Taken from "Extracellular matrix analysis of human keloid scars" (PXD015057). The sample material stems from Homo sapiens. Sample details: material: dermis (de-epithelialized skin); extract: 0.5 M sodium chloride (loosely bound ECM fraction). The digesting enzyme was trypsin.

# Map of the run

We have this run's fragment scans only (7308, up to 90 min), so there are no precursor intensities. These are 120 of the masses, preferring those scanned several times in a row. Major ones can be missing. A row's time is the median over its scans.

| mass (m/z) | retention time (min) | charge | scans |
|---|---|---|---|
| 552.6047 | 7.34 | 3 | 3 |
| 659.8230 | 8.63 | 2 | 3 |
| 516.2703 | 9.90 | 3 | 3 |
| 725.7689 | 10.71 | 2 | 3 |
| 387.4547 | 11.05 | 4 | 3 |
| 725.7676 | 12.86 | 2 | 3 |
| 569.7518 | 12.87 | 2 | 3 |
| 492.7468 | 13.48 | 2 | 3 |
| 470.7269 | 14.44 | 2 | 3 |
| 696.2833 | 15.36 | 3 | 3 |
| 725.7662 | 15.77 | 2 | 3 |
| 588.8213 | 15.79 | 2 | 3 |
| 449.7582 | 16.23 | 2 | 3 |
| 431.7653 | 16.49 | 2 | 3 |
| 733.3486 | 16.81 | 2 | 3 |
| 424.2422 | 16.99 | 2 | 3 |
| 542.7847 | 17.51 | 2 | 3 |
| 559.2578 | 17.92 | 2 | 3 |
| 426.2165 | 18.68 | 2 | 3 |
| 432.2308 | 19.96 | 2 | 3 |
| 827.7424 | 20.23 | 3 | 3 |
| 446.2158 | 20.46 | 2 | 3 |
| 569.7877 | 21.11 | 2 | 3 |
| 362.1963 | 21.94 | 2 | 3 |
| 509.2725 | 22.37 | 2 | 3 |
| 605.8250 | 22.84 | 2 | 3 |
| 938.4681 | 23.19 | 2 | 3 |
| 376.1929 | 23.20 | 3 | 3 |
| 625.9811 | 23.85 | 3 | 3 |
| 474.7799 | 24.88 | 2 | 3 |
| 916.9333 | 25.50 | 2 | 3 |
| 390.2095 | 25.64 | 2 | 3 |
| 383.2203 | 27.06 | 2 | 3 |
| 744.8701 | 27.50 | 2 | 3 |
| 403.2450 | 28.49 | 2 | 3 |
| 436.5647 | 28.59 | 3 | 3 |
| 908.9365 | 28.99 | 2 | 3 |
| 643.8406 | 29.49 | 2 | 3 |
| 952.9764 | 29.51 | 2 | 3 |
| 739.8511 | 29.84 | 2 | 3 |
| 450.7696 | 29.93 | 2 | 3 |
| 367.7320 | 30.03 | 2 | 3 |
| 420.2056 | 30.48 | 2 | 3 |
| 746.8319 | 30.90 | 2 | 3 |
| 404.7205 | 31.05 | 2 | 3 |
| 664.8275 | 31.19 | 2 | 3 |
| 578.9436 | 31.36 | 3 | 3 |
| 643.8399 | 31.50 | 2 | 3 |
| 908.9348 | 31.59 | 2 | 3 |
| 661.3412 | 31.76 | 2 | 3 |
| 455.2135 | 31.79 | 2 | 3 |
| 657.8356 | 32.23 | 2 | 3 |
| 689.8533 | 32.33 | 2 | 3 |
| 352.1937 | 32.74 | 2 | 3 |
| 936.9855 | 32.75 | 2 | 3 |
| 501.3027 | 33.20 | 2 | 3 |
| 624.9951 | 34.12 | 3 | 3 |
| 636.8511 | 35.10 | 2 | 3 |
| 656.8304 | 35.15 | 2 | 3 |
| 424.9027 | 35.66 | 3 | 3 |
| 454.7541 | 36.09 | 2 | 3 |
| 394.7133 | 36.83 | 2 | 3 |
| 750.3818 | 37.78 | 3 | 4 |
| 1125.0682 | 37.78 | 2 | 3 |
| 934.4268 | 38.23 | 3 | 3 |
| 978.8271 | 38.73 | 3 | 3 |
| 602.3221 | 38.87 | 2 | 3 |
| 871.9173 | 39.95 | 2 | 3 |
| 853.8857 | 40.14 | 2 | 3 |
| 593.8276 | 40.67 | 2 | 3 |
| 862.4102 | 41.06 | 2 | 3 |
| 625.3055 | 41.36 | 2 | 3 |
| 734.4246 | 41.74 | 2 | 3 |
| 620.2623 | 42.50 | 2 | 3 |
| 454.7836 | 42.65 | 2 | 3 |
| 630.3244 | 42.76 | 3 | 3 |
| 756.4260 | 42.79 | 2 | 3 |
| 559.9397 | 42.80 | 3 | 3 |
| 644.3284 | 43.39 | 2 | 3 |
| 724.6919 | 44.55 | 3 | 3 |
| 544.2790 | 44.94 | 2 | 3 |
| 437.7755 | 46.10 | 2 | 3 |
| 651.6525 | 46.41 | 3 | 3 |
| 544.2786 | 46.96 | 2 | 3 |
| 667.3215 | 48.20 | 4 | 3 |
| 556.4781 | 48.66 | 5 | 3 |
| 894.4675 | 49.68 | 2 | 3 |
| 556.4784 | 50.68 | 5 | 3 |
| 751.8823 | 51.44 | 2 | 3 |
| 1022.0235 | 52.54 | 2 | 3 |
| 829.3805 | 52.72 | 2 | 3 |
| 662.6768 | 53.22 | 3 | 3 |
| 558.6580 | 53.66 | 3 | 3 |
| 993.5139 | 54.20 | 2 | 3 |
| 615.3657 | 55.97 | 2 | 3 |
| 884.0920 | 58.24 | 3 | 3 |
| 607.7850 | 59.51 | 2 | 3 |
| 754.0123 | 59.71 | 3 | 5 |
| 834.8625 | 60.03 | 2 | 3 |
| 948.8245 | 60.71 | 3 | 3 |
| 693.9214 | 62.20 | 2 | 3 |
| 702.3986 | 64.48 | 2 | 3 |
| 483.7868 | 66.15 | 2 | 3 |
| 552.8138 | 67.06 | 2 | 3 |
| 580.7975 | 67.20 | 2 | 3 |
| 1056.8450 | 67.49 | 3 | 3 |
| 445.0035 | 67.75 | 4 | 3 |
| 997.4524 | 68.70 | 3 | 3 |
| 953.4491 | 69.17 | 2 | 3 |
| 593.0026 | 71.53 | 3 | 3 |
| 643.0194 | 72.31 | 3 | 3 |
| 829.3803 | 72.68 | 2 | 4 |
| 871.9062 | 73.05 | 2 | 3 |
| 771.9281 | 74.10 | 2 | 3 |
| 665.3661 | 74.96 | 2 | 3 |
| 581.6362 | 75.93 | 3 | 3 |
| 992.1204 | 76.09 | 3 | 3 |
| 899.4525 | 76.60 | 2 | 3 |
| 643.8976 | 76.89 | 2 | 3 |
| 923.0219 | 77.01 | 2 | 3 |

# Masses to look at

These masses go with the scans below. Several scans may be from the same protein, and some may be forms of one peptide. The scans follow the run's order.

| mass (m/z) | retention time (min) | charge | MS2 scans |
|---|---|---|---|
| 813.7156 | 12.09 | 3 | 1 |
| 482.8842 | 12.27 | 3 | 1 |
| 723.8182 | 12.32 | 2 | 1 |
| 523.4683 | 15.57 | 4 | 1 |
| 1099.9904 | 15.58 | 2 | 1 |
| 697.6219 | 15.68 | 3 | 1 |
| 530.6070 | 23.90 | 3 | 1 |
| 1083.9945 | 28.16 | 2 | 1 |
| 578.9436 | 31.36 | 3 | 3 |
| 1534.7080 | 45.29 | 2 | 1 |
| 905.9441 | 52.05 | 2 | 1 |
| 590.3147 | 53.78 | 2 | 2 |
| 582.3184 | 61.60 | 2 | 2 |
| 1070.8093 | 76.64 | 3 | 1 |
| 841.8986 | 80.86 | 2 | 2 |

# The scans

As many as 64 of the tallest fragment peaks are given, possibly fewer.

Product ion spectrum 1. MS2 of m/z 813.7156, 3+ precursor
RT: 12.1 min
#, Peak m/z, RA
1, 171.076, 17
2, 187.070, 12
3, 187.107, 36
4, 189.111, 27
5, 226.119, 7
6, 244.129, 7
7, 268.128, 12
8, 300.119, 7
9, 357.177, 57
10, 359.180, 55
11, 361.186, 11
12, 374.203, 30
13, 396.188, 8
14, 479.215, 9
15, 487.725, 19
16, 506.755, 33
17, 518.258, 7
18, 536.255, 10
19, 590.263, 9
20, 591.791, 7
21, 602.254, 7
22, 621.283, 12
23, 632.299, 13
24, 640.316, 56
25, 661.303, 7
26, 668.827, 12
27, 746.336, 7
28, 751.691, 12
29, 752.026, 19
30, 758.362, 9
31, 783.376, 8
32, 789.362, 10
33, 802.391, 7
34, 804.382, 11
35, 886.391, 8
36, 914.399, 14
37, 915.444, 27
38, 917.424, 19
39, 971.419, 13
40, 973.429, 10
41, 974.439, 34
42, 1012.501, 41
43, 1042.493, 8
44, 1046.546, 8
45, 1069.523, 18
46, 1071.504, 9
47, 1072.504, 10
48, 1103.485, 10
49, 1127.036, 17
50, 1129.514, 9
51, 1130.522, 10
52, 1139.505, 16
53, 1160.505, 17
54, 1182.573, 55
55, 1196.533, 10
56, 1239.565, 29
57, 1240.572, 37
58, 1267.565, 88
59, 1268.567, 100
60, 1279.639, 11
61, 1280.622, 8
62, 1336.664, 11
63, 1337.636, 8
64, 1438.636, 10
Candidates:
1. LGEGQFGEVHLC[+57.0215]EVEGM[+15.9949]EKFK - tentative
From: Discoidin domain-containing receptor 2 (DDR2, Q16832), if the peptide is right
Peak labels: 357.177 b4, 632.299 b6, 917.424 b9, 802.391 y13-H2O^2, 1438.636 b13-H2O

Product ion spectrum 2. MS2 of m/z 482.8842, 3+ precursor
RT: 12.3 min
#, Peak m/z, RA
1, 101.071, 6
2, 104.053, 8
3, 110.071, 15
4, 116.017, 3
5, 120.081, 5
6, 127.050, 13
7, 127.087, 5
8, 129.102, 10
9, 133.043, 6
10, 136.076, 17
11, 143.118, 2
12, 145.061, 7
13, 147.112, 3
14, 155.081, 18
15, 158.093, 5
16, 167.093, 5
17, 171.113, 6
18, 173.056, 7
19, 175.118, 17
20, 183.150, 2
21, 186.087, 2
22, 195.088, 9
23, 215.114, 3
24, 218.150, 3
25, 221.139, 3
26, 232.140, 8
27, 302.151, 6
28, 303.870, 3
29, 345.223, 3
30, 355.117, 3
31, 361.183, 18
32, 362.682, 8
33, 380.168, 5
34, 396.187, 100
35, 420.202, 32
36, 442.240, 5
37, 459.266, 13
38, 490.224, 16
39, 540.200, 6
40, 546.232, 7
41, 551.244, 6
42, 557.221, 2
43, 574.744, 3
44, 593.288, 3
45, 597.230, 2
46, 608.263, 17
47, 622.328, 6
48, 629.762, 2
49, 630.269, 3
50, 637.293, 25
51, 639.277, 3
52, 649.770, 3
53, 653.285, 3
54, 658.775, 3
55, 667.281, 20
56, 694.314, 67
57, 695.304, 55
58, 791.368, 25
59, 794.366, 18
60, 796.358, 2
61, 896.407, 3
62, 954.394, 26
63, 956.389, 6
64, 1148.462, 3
Candidates:
1. IGQGHC[+57.0215]VSGMGMGR - confident
From: Fibrillin-1 (FBN1, P35555)
Peak labels: 175.118 y1, 232.140 y2, 420.202 y4, 551.244 y5, 608.263 y6, 695.304 y7, 794.366 y8, 954.394 y9, 546.232 y10^2, 1148.462 y11, 574.744 y11^2, 667.281 y13^2, 171.113 b2, 653.285 b6, 896.407 b9, 158.093 y1-NH3, 215.114 y2-NH3, 629.762 y12-H2O^2, 658.775 y13-NH3^2, 143.118 a2, 355.117 internal GHC[+57.0215], 380.168 internal GQGH, 101.071 immonium Q, 104.053 immonium M, 110.071 immonium H, 133.043 immonium C(cam), 630.269 y12-H2O^2 iso1

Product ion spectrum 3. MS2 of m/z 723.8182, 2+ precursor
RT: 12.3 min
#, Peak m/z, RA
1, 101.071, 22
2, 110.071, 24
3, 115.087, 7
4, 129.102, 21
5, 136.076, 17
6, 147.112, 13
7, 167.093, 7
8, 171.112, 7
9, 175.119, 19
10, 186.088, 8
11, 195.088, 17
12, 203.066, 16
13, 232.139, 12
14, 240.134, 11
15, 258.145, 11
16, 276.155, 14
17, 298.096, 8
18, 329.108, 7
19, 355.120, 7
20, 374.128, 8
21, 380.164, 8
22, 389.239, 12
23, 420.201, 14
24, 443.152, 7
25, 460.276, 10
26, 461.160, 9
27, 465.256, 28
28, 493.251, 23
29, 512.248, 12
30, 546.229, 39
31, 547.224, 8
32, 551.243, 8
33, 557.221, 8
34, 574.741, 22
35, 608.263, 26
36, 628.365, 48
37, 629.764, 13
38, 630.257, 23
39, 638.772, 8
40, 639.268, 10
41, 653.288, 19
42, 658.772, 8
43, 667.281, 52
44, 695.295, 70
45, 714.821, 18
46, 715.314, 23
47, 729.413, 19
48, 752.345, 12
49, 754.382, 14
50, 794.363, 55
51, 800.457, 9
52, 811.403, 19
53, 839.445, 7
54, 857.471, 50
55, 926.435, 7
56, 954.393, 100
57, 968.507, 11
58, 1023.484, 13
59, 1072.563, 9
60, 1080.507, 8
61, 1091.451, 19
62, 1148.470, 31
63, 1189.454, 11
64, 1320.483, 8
The same neutral mass as scan 2, in a different charge state and at about the same time. Shared peaks include that scan's y6, y7, y8, y9, y10^2, y11, y11^2 and y13^2.
Candidates:
1. IGQGHC[+57.0215]VSGMGMGR - fairly confident
From: Fibrillin-1 (FBN1, P35555)
Peak labels: 175.119 y1, 232.139 y2, 420.201 y4, 551.243 y5, 608.263 y6, 695.295 y7, 794.363 y8, 954.393 y9, 1091.451 y10, 546.229 y10^2, 1148.470 y11, 574.741 y11^2, 638.772 y12^2, 667.281 y13^2, 171.112 b2, 493.251 b5, 752.345 b7, 629.764 y12-H2O^2, 630.257 y12-NH3^2, 658.772 y13-NH3^2, 465.256 a5, 714.821 parent-H2O^2, 715.314 parent-NH3^2, 167.093 internal GH-CO, 186.088 internal GQ, 195.088 internal GH, 298.096 internal HC[+57.0215], 355.120 internal GHC[+57.0215], 380.164 internal GQGH, 101.071 immonium Q, 110.071 immonium H

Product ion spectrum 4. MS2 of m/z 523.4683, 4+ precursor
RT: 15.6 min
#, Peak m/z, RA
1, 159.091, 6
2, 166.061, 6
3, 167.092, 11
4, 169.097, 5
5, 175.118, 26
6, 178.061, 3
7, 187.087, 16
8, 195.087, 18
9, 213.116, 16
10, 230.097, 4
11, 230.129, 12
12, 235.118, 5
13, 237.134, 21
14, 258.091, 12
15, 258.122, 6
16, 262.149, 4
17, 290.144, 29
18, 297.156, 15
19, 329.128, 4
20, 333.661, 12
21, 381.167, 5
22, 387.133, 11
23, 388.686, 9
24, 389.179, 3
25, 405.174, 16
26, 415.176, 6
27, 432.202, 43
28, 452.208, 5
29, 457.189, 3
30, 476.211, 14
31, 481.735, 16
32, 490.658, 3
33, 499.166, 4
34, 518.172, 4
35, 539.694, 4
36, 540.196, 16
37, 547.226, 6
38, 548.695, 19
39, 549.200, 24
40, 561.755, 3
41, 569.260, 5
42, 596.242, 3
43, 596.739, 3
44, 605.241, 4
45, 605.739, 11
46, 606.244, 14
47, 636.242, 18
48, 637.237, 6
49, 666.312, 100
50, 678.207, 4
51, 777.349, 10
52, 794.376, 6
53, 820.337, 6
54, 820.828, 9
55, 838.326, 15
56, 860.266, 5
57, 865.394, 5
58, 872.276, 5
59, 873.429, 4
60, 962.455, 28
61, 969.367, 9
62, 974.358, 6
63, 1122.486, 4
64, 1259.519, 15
Candidates:
1. AWGHPC[+57.0215]EMC[+57.0215]PAQPHPC[+57.0215]R - confident
From: Fibrillin-1 (FBN1, P35555)
Peak labels: 175.118 y1, 432.202 y3, 569.260 y4, 666.312 y5, 333.661 y5^2, 794.376 y6, 865.394 y7, 962.455 y8, 481.735 y8^2, 1122.486 y9, 561.755 y9^2, 820.337 y13^2, 547.226 y13^3, 258.122 b2, 452.208 b4, 838.326 b7, 969.367 b8, 415.176 y3-NH3, 777.349 y6-NH3, 389.179 y6-NH3^2, 230.129 a2, 167.092 internal GH-CO, 169.097 internal PA, 195.087 internal GH, 230.097 internal PC[+57.0215]-CO, 235.118 internal HP, 258.091 internal PC[+57.0215], 297.156 internal PAQ, 329.128 internal C[+57.0215]PA, 381.167 internal WGH, 387.133 internal PC[+57.0215]E, 518.172 internal PC[+57.0215]EM, 678.207 internal PC[+57.0215]EMC[+57.0215], 159.091 immonium W

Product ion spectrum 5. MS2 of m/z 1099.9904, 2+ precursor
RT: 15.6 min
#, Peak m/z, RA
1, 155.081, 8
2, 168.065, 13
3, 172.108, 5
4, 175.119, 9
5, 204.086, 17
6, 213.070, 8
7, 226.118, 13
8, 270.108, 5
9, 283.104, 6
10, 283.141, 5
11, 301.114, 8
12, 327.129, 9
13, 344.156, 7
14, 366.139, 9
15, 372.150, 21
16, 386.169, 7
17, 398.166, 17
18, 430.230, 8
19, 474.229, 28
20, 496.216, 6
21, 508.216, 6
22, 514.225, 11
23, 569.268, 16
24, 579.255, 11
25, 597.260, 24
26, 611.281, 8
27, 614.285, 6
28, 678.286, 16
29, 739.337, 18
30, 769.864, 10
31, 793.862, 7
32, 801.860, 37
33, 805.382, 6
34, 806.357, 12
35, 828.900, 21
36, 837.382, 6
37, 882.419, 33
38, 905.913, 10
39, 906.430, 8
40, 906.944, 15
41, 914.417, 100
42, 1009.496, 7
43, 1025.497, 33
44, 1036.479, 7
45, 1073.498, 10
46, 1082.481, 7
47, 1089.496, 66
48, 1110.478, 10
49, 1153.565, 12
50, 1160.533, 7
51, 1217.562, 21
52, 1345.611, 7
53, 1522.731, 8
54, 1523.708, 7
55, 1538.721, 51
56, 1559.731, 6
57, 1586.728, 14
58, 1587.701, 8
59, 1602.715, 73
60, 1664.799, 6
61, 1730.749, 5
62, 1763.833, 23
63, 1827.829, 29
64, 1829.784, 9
Candidates:
1. GDAGAPGAP[+15.9949]GSQGAP[+15.9949]GLQGM[+15.9949]P[+15.9949]GER - leaning
From: Collagen alpha-1(I) chain (COL1A1, P02452), if the peptide is right
Peak labels: 175.119 y1, 474.229 y4, 678.286 y6, 1089.496 y10, 1160.533 y11, 1217.562 y12, 1345.611 y13, 1602.715 y16, 801.860 y16^2, 837.382 y17^2, 1827.829 y19, 914.417 y19^2, 301.114 b4, 372.150 b5, 597.260 b8, 1110.478 b14, 344.156 y3-NH3, 614.285 y6-CH4SO, 1025.497 y10-CH4SO, 1153.565 y12-CH4SO, 1538.721 y16-CH4SO, 769.864 y16-CH4SO^2, 805.382 y17-CH4SO^2, 1763.833 y19-CH4SO, 882.419 y19-CH4SO^2, 905.913 y19-NH3^2, 283.104 b4-H2O, 508.216 b7-H2O, 579.255 b8-H2O, 569.268 a8, 1082.481 a14, 155.081 internal PG, 226.118 internal GAP, 283.141 internal GAPG, 386.169 internal P[+15.9949]GSQ, 514.225 internal P[+15.9949]GSQGA

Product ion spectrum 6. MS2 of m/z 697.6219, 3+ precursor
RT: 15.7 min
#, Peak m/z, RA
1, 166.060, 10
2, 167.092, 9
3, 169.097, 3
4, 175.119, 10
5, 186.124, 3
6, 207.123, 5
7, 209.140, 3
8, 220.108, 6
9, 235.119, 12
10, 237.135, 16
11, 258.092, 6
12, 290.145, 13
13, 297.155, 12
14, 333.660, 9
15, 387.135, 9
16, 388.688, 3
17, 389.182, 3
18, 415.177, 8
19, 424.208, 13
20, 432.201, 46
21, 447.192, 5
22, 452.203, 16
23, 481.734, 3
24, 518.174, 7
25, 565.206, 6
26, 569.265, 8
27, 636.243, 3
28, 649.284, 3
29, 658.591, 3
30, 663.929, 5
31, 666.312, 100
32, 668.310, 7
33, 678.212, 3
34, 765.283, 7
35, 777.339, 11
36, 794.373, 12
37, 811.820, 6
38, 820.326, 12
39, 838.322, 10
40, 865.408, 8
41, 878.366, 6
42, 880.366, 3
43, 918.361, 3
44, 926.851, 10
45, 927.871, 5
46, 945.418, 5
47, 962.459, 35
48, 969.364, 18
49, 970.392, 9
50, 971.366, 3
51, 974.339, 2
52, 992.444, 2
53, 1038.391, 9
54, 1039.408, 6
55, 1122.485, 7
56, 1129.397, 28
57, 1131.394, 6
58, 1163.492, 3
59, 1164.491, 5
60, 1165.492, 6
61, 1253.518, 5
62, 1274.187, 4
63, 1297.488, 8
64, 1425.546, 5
Same neutral mass as scan 4, at another charge and at about the same time. Shared peaks include that scan's y5, y5^2, y6, y7, y8, y8^2, y9 and y13^2.
Candidates:
1. AWGHPC[+57.0215]EMC[+57.0215]PAQPHPC[+57.0215]R - confident
From: Fibrillin-1 (FBN1, P35555)
Peak labels: 175.119 y1, 432.201 y3, 569.265 y4, 666.312 y5, 333.660 y5^2, 794.373 y6, 865.408 y7, 962.459 y8, 481.734 y8^2, 1122.485 y9, 1253.518 y10, 820.326 y13^2, 452.203 b4, 838.322 b7, 969.364 b8, 1129.397 b9, 565.206 b9^2, 1297.488 b11, 1425.546 b12, 415.177 y3-NH3, 649.284 y5-NH3, 777.339 y6-NH3, 811.820 y13-NH3^2, 424.208 a4, 169.097 internal PA, 207.123 internal HP-CO, 235.119 internal HP, 258.092 internal PC[+57.0215], 297.155 internal PAQ, 387.135 internal PC[+57.0215]E, 518.174 internal PC[+57.0215]EM
Apparently also in the isolation window: VHTEC[+57.0215]C[+57.0215]HGDLLEC[+57.0215]ADDR, charge 3, m/z 696.28; its peaks: 237.135 b2, 290.145 y2, 636.243 y5, 765.283 y6, 878.366 y7, 1163.492 y10

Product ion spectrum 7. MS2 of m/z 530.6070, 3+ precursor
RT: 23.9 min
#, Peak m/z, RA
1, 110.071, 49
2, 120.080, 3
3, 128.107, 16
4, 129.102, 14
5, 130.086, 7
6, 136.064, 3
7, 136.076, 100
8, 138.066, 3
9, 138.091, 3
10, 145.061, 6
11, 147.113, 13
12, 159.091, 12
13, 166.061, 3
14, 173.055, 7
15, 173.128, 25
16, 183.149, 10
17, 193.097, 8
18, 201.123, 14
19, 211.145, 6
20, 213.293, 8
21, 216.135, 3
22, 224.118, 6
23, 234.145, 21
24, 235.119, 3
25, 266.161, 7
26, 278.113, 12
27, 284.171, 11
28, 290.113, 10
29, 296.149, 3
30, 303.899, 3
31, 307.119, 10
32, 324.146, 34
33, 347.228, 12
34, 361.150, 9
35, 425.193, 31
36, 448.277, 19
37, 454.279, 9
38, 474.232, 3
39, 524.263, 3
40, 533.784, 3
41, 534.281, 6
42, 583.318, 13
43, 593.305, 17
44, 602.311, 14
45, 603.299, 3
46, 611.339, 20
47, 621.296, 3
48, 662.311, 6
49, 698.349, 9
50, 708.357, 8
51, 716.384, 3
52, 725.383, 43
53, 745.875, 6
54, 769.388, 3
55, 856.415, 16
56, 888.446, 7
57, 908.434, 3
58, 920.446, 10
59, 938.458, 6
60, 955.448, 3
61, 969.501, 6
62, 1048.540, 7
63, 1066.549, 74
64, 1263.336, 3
Candidates:
1. VTWHPLSADEGLHK - confident
From: Collagen alpha-1(XIV) chain (COL14A1, Q05707)
Peak labels: 147.113 y1, 284.171 y2, 454.279 y4, 583.318 y5, 698.349 y6, 769.388 y7, 856.415 y8, 969.501 y9, 1066.549 y10, 533.784 y10^2, 602.311 y11^2, 745.875 y13^2, 201.123 b2, 524.263 b4, 129.102 y1-H2O, 130.086 y1-NH3, 266.161 y2-H2O, 1048.540 y10-H2O, 593.305 y11-H2O^2, 603.299 b5-H2O, 716.384 b6-H2O, 173.128 a2, 425.193 internal TWH, 534.281 internal WHPL, 110.071 immonium H, 159.091 immonium W
Apparently also in the isolation window: DGYNYTLSK, charge 2, m/z 530.75; its peaks: 173.055 b2, 234.145 y2, 347.228 y3, 448.277 y4, 611.339 y5, 725.383 y6, 888.446 y7

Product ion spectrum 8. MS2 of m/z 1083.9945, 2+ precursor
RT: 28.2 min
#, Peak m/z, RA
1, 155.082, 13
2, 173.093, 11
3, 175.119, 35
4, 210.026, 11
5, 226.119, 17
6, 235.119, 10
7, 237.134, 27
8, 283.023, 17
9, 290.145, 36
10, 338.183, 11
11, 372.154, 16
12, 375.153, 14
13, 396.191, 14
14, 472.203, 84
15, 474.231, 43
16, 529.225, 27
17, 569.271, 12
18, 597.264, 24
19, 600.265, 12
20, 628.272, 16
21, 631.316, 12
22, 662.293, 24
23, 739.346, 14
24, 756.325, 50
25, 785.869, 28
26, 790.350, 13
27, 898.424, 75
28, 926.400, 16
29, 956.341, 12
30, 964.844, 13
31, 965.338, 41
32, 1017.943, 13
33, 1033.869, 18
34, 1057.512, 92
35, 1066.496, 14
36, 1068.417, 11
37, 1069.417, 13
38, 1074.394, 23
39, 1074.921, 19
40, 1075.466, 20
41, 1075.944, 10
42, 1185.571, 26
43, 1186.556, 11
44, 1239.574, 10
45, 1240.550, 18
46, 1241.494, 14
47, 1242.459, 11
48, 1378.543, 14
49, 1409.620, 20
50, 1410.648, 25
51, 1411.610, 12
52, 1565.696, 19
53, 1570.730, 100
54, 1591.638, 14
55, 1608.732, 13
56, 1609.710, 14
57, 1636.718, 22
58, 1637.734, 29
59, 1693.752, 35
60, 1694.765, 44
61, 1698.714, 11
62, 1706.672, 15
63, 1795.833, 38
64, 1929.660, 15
Candidates:
1. GDAGAPGAP[+15.9949]GSQGAPGLQGMP[+15.9949]GER - doubtful
From: Collagen alpha-1(I) chain (COL1A1, P02452), if the peptide is right
Peak labels: 175.119 y1, 474.231 y4, 662.293 y6, 790.350 y7, 1057.512 y10, 1185.571 y12, 1570.730 y16, 785.869 y16^2, 1795.833 y19, 898.424 y19^2, 372.154 b5, 597.264 b8, 1693.752 b20, 569.271 a8, 226.119 internal GAP, 396.191 internal PGAP[+15.9949]G, 1694.765 b20 iso1

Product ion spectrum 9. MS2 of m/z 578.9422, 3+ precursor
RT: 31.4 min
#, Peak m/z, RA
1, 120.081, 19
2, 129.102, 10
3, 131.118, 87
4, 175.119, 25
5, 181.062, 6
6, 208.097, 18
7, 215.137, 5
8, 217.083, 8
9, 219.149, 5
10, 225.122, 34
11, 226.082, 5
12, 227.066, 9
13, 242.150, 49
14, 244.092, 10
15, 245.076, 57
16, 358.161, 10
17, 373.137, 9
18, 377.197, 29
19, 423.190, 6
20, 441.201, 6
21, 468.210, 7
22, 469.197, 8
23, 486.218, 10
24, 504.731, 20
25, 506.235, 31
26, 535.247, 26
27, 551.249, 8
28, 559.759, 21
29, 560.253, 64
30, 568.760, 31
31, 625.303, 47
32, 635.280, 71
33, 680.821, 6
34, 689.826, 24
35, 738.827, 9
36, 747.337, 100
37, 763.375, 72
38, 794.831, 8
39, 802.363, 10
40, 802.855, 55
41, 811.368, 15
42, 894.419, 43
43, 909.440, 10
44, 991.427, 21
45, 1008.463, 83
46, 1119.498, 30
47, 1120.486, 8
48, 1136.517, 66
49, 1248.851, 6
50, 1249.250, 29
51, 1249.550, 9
Candidates:
1. LQDEIQNMKEEMAR - confident
From: Vimentin (VIM, P08670)
Peak labels: 175.119 y1, 377.197 y3, 506.235 y4, 635.280 y5, 763.375 y6, 894.419 y7, 1008.463 y8, 504.731 y8^2, 1136.517 y9, 568.760 y9^2, 625.303 y10^2, 689.826 y11^2, 747.337 y12^2, 811.368 y13^2, 242.150 b2, 486.218 b4, 991.427 y8-NH3, 1119.498 y9-NH3, 559.759 y9-H2O^2, 560.253 y9-NH3^2, 680.821 y11-H2O^2, 738.827 y12-NH3^2, 802.363 y13-H2O^2, 802.855 y13-NH3^2, 225.122 b2-NH3, 468.210 b4-H2O, 469.197 b4-NH3, 217.083 internal DE-CO, 227.066 internal DE-H2O, 244.092 internal QD, 245.076 internal DE, 358.161 internal DEI, 373.137 internal QDE

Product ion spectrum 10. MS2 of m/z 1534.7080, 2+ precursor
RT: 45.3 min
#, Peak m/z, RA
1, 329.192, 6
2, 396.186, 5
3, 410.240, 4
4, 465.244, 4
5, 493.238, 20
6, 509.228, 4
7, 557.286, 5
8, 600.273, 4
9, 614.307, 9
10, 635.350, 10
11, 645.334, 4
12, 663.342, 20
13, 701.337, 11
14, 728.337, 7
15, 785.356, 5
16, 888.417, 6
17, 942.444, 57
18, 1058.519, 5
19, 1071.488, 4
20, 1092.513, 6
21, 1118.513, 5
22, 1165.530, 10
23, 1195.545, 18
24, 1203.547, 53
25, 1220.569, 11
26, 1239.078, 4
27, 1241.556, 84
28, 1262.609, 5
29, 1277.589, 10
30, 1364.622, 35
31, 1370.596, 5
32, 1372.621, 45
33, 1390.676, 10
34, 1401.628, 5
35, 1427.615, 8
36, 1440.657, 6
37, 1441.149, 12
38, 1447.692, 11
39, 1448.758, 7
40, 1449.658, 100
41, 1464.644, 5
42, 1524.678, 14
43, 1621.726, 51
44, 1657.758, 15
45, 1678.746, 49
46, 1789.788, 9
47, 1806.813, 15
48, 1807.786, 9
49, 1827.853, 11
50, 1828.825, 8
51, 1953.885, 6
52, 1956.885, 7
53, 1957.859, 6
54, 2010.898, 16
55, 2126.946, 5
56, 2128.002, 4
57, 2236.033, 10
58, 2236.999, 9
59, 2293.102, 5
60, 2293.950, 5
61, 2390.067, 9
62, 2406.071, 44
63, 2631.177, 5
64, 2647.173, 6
Candidates:
1. GLPGPP[+15.9949]GAP[+15.9949]GPQGFQGPPGEP[+15.9949]GEP[+15.9949]GASGPMGPR - doubtful
2. GLP[+15.9949]GPPGAP[+15.9949]GPQGFQGPPGEP[+15.9949]GEP[+15.9949]GASGPMGPR - doubtful
The doubt is over which residue is modified.
From: Collagen alpha-1(I) chain (COL1A1, P02452), if the peptide is right
Peak labels (best match): 329.192 y3, 557.286 y5, 614.307 y6, 701.337 y7, 942.444 y10, 1071.488 y11, 1241.556 y13, 1370.596 y14, 1427.615 y15, 1524.678 y16, 1621.726 y17, 1678.746 y18, 1806.813 y19, 1953.885 y20, 2010.898 y21, 2236.033 y23, 1118.513 y23^2, 2406.071 y25, 1203.547 y25^2, 1239.078 y26^2, 2647.173 y28, 1372.621 y29^2, 1449.658 y31^2, 663.342 b8, 1058.519 b12, 1262.609 b14, 1390.676 b15, 1447.692 b16, 1827.853 b20, 2126.946 b23, 1789.788 y19-NH3, 1440.657 y31-H2O^2, 1441.149 y31-NH3^2, 645.334 b8-H2O, 635.350 a8, 396.186 internal P[+15.9949]GPQ, 493.238 internal PGPP[+15.9949]GA, 600.273 internal P[+15.9949]GPQGF

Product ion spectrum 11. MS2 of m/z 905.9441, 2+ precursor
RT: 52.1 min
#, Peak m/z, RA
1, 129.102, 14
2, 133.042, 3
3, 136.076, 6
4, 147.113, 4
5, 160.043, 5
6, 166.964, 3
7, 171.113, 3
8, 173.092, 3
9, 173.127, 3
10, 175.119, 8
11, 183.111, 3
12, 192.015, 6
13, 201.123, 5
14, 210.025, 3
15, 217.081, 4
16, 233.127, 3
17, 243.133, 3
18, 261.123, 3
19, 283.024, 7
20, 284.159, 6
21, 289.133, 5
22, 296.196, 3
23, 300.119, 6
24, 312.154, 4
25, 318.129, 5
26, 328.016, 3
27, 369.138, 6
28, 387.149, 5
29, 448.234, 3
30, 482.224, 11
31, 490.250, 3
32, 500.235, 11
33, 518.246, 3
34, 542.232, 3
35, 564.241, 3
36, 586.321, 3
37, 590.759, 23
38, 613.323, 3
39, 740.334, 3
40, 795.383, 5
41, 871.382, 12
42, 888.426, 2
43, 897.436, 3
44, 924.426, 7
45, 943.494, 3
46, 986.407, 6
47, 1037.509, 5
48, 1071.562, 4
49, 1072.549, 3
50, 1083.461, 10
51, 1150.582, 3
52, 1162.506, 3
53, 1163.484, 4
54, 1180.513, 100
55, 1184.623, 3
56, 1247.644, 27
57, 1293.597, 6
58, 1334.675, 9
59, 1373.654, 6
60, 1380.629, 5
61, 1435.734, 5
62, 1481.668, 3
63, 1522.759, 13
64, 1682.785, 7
Candidates:
1. KC[+57.0215]STSPLLEAC[+57.0215]EFLR - confident
From: Lactotransferrin (LTF, P02788)
Peak labels: 175.119 y1, 795.383 y6, 924.426 y7, 1037.509 y8, 1150.582 y9, 1247.644 y10, 1334.675 y11, 1435.734 y12, 1522.759 y13, 1682.785 y14, 289.133 b2, 564.241 b5, 897.436 parent-NH3^2, 133.042 immonium C(cam)
Apparently also in the isolation window: ISETSLPPDMYEC[+57.0215]LR, charge 2, m/z 905.92; its peaks: 201.123 b2, 448.234 y3, 518.246 b5, 871.382 y6, 986.407 y7, 1083.461 y8, 1180.513 y9, 1293.597 y10, 1380.629 y11, 1481.668 y12

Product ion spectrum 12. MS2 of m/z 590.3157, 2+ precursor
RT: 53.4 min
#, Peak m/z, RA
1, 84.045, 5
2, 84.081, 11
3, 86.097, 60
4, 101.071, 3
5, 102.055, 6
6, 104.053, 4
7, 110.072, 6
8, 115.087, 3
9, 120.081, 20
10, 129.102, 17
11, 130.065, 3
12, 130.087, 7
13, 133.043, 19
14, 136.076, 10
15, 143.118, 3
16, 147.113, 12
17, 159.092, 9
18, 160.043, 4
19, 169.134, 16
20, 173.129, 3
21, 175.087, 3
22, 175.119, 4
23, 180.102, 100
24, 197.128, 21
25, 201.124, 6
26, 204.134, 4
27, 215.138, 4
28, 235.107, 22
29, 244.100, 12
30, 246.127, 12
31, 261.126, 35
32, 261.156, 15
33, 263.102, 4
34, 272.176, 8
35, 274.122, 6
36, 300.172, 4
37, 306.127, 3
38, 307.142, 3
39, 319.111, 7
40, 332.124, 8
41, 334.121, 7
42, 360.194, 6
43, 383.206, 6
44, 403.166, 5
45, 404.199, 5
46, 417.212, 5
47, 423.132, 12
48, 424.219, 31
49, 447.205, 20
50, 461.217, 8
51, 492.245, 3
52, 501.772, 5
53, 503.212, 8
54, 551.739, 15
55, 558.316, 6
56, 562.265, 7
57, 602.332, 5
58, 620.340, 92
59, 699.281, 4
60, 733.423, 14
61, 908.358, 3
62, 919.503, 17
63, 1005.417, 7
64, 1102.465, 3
Candidates:
1. LM[+15.9949]WIPVYGGK - confident
From: Collagen alpha-1(XIV) chain (COL14A1, Q05707)
Peak labels: 147.113 y1, 204.134 y2, 261.156 y3, 424.219 y4, 620.340 y6, 733.423 y7, 919.503 y8, 261.126 b2, 447.205 b3, 129.102 y1-H2O, 130.087 y1-NH3, 197.128 b2-CH4SO, 383.206 b3-CH4SO, 558.316 parent-CH4SO^2, 272.176 internal WI-CO, 300.172 internal WI, 306.127 internal M[+15.9949]W-CO, 334.121 internal M[+15.9949]W, 360.194 internal PVY, 417.212 internal PVYG, 84.081 immonium K-NH3, 86.097 immonium L/I, 104.053 immonium M, 136.076 immonium Y, 159.092 immonium W

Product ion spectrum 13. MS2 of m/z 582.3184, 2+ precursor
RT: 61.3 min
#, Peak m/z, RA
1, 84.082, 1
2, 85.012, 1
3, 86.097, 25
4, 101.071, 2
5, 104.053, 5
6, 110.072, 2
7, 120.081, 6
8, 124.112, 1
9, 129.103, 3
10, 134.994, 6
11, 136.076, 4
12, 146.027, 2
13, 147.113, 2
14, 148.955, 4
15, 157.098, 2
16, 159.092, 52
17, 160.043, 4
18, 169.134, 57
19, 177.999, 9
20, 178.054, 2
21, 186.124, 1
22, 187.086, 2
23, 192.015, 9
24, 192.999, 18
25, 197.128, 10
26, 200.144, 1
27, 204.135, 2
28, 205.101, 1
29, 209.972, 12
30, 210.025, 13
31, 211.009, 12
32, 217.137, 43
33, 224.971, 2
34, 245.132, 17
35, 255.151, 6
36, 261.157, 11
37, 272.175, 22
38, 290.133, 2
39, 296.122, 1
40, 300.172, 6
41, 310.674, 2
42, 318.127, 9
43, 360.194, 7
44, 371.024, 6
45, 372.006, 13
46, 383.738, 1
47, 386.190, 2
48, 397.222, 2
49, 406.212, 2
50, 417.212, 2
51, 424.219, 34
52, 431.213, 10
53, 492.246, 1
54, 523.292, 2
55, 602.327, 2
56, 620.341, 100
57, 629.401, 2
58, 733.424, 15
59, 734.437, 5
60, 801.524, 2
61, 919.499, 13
Relative to scan 12, this peptide measures about 15.99 Da lighter. Shared peaks include scan 12's y1, y2, y3, y4, y6, y7 and y8. Moved by the same mass: that scan's b2 to 245.132, b3 to 431.213.
Candidates:
1. LMWIPVYGGK - confident
From: Collagen alpha-1(XIV) chain (COL14A1, Q05707)
Peak labels: 147.113 y1, 204.135 y2, 261.157 y3, 424.219 y4, 523.292 y5, 620.341 y6, 310.674 y6^2, 733.424 y7, 919.499 y8, 245.132 b2, 431.213 b3, 129.103 y1-H2O, 186.124 y2-H2O, 406.212 y4-H2O, 217.137 a2, 169.134 internal PV-CO, 197.128 internal PV, 272.175 internal WI-CO, 290.133 internal MW-CO, 300.172 internal WI, 318.127 internal MW, 360.194 internal PVY, 397.222 internal WIP, 417.212 internal PVYG, 84.082 immonium K-NH3, 86.097 immonium L/I, 104.053 immonium M, 136.076 immonium Y, 159.092 immonium W

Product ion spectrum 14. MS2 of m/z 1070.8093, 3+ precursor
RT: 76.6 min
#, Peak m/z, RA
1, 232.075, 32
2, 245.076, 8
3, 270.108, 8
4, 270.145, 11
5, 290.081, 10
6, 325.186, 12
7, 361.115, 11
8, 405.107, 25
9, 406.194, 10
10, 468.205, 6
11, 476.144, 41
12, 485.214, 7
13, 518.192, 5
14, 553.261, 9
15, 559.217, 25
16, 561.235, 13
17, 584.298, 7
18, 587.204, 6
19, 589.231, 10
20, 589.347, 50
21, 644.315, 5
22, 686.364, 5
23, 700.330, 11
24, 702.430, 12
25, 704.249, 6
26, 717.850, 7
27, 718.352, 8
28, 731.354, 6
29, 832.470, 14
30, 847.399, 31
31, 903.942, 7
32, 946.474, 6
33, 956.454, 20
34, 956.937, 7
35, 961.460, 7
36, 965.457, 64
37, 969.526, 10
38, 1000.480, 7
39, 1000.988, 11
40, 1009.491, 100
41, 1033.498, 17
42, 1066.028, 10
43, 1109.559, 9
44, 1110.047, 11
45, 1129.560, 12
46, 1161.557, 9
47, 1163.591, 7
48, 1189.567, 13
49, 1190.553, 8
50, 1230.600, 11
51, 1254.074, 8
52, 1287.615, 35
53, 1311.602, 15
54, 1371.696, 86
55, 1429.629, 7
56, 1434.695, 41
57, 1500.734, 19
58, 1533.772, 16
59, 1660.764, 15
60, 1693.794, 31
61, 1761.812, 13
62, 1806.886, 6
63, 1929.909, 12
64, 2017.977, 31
Candidates: unidentified

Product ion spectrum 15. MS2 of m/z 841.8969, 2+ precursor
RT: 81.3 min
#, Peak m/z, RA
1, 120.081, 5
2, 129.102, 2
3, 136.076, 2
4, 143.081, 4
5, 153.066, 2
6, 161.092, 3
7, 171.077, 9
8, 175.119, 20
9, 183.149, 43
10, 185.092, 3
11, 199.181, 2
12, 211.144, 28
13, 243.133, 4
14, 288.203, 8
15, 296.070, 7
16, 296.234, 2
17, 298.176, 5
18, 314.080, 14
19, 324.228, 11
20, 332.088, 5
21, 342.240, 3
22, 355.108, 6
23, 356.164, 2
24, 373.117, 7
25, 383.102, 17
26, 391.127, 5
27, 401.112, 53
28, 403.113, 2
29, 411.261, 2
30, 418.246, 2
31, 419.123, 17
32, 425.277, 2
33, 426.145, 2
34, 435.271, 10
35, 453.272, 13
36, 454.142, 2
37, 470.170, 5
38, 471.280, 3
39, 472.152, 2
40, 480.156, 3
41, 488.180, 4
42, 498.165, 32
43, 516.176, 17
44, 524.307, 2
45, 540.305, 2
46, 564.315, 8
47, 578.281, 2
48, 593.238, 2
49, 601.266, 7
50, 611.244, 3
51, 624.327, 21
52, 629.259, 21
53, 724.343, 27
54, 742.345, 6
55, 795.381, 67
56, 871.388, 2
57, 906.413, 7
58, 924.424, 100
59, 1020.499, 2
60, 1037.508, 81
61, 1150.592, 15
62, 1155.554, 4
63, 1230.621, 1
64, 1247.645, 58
Against scan 11, this peptide measures about 128.09 Da lighter. The peaks in common include that scan's y1, y6, y7, y8, y9 and y10.
Candidates:
1. C[+57.0215]STSPLLEAC[+57.0215]EFLR - confident
From: Lactotransferrin (LTF, P02788)
Peak labels: 175.119 y1, 288.203 y2, 435.271 y3, 564.315 y4, 724.343 y5, 795.381 y6, 924.424 y7, 1037.508 y8, 1150.592 y9, 1247.645 y10, 624.327 y10^2, 418.246 y3-NH3, 906.413 y7-H2O, 1230.621 y10-NH3, 183.149 internal PL-CO, 185.092 internal SP, 211.144 internal PL, 243.133 internal LE, 298.176 internal SPL, 324.228 internal PLL, 411.261 internal SPLL, 453.272 internal PLLE, 524.307 internal PLLEA, 120.081 immonium F

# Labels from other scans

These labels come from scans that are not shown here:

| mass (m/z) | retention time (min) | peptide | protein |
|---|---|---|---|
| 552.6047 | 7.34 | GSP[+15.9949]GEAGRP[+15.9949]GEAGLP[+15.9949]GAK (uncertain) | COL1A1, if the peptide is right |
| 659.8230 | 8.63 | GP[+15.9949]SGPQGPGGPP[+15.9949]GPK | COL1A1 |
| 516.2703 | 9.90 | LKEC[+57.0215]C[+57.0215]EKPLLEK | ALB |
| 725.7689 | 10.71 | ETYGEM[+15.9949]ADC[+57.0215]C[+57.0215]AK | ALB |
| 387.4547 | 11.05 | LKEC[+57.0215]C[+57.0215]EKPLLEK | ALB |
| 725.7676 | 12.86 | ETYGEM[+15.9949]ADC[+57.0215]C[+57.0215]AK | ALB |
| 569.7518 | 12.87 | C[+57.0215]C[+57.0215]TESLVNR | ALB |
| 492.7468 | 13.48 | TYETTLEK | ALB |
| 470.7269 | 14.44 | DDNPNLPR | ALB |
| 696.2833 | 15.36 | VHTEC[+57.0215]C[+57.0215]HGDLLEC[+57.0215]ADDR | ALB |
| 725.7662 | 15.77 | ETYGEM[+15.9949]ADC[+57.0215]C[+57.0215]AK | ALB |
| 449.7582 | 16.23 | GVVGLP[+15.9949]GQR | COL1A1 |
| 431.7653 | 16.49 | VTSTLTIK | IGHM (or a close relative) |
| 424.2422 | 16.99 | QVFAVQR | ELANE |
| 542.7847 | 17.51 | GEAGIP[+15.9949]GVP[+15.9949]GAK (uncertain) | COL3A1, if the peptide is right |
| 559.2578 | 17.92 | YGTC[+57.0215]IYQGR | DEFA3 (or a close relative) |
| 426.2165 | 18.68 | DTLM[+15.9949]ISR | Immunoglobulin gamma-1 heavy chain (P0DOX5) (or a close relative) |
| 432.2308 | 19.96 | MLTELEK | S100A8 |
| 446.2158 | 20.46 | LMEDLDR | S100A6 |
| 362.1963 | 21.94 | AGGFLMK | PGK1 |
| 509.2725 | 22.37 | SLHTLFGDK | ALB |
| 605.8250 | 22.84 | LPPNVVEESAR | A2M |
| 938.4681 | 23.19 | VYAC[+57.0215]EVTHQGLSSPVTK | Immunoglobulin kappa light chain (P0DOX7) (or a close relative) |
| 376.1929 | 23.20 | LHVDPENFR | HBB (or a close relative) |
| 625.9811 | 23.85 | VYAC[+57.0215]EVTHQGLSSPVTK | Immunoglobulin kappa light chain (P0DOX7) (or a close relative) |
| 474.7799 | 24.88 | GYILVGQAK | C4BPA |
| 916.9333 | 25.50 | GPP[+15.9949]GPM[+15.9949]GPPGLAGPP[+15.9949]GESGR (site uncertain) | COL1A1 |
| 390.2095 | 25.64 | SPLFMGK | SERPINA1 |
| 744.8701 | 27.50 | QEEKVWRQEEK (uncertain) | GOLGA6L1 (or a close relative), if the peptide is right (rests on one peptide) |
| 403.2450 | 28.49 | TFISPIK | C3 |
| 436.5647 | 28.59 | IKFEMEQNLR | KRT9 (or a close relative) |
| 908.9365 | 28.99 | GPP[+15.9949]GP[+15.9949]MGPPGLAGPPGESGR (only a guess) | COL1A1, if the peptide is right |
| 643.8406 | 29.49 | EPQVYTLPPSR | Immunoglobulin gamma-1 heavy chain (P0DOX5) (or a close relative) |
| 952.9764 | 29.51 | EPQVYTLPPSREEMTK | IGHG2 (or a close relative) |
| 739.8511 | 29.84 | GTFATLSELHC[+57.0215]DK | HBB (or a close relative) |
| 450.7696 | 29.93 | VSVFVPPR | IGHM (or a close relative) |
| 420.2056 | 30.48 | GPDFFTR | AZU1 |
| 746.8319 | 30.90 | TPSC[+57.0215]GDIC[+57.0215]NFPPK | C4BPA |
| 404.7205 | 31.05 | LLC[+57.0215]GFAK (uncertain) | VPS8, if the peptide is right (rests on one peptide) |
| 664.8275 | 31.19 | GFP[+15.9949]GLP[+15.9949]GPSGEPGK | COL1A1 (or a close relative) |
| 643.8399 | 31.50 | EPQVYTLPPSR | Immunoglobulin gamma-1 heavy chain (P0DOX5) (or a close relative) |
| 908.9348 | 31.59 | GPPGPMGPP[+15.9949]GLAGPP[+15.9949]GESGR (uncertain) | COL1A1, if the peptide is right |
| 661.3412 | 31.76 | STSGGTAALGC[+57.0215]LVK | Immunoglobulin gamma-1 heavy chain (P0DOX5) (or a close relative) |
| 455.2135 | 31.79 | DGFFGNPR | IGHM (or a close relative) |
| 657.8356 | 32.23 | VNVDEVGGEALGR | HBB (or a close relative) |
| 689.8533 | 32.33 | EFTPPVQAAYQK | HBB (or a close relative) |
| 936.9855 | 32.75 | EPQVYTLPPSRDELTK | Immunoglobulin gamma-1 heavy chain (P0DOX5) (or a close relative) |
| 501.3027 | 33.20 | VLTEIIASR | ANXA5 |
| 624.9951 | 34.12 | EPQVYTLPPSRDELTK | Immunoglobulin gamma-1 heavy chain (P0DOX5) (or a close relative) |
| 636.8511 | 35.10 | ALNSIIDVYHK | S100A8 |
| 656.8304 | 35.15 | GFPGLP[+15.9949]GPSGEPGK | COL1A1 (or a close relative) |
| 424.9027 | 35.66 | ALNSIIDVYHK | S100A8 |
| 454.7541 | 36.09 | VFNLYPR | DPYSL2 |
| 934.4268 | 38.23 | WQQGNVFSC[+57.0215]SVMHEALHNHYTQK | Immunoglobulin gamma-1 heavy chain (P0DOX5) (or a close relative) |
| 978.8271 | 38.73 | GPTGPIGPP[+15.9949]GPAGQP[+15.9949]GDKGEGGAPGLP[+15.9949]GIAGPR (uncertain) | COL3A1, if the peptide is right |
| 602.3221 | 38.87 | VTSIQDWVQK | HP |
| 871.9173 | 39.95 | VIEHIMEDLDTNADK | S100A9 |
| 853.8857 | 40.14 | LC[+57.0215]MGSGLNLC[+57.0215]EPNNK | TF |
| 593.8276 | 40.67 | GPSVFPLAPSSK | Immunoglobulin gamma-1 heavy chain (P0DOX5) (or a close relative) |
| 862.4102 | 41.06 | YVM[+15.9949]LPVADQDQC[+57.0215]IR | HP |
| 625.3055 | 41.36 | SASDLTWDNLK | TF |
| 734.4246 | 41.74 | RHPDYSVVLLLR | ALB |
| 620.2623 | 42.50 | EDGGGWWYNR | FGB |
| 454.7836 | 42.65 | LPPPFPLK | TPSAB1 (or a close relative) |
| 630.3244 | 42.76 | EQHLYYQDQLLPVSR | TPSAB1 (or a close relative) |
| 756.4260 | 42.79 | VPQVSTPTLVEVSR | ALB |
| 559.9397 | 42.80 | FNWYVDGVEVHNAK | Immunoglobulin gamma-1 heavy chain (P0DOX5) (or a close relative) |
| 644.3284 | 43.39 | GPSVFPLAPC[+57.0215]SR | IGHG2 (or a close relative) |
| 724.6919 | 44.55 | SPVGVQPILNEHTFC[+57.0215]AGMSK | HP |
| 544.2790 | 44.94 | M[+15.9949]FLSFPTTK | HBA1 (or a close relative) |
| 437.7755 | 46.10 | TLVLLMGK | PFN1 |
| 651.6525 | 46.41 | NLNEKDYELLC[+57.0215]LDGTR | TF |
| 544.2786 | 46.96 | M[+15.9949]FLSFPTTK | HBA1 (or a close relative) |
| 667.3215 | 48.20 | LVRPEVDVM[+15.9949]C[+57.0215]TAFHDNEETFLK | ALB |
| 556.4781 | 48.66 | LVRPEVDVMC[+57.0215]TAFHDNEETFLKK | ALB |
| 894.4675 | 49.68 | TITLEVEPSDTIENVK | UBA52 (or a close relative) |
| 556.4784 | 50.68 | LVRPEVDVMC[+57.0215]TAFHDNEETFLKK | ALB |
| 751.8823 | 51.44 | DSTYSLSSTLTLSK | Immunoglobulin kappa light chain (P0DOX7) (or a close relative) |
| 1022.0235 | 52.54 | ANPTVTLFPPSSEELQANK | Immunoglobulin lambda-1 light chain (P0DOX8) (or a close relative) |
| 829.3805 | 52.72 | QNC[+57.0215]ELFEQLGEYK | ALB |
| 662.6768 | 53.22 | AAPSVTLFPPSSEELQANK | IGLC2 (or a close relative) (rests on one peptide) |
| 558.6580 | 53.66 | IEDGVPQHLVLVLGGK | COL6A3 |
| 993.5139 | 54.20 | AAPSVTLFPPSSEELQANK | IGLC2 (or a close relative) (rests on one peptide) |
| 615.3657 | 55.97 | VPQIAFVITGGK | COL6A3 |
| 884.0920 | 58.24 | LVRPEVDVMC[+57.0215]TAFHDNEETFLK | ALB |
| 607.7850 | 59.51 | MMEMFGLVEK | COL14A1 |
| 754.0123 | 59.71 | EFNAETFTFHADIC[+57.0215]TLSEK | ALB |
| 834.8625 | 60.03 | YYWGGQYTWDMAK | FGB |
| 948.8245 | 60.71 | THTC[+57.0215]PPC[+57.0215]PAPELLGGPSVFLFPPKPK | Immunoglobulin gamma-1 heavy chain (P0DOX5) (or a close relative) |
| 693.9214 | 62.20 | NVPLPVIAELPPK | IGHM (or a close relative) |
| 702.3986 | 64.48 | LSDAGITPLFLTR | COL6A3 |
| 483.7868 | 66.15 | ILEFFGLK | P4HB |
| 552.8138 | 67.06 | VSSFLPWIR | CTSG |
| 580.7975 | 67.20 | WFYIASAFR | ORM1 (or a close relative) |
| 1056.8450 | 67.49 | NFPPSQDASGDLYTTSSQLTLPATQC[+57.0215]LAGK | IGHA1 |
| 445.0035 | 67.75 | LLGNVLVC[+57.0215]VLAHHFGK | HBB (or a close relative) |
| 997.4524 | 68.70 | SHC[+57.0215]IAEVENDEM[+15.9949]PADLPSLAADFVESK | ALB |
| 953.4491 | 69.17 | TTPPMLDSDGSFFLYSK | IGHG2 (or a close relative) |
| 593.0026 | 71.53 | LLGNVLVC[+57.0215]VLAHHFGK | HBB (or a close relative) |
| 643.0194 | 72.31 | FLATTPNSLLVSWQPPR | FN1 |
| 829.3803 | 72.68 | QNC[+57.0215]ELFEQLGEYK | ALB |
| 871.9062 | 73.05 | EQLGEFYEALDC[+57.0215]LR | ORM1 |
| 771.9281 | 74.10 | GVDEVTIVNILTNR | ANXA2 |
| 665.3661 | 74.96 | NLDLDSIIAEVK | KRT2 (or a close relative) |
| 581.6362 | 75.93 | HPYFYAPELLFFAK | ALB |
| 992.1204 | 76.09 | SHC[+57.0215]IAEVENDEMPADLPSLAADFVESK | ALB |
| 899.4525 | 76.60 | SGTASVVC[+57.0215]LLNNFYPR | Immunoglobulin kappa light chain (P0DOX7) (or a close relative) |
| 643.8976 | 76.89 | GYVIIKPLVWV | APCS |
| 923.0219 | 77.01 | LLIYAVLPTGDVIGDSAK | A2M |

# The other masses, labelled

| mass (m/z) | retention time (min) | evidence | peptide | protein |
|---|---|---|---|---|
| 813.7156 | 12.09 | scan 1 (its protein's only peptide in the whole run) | LGEGQFGEVHLC[+57.0215]EVEGM[+15.9949]EKFK (uncertain) | DDR2, if the peptide is right (rests on one peptide) |
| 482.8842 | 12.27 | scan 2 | IGQGHC[+57.0215]VSGMGMGR | FBN1 |
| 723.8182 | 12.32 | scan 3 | IGQGHC[+57.0215]VSGMGMGR | FBN1 |
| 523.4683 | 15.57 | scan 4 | AWGHPC[+57.0215]EMC[+57.0215]PAQPHPC[+57.0215]R | FBN1 |
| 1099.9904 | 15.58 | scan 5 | GDAGAPGAP[+15.9949]GSQGAP[+15.9949]GLQGM[+15.9949]P[+15.9949]GER (uncertain) | COL1A1, if the peptide is right |
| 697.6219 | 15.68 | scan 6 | AWGHPC[+57.0215]EMC[+57.0215]PAQPHPC[+57.0215]R | FBN1 |
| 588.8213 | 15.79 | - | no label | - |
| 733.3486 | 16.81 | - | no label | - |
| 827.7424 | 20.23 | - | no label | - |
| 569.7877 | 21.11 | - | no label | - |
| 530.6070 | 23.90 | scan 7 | VTWHPLSADEGLHK | COL14A1 |
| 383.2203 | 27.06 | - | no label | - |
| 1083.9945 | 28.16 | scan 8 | GDAGAPGAP[+15.9949]GSQGAPGLQGMP[+15.9949]GER (only a guess) | COL1A1, if the peptide is right |
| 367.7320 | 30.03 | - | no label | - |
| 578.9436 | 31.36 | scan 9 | LQDEIQNMKEEMAR | VIM |
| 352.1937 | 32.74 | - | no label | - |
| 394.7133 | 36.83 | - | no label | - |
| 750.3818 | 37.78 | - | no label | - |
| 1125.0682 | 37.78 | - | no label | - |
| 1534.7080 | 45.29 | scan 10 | GLPGPP[+15.9949]GAP[+15.9949]GPQGFQGPPGEP[+15.9949]GEP[+15.9949]GASGPMGPR (only a guess) | COL1A1, if the peptide is right |
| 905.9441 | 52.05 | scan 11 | KC[+57.0215]STSPLLEAC[+57.0215]EFLR | LTF |
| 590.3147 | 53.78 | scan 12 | LM[+15.9949]WIPVYGGK | COL14A1 |
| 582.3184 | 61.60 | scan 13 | LMWIPVYGGK | COL14A1 |
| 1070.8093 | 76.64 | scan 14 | no label | - |
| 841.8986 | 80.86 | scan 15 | C[+57.0215]STSPLLEAC[+57.0215]EFLR | LTF |

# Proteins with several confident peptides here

- Scans 2, 3, 4 and 6: 2 peptides of Fibrillin-1 (FBN1, P35555). These scans cover residues 216-232 and 2681-2694 of its 2871 residues.
- Scans 7, 12 and 13: 2 peptides of Collagen alpha-1(XIV) chain (COL14A1, Q05707). These scans cover residues 642-665 of its 1796 residues.
- Scans 11 and 15: 2 peptides of Lactotransferrin (LTF, P02788). These scans cover residues 695-709 of its 710 residues.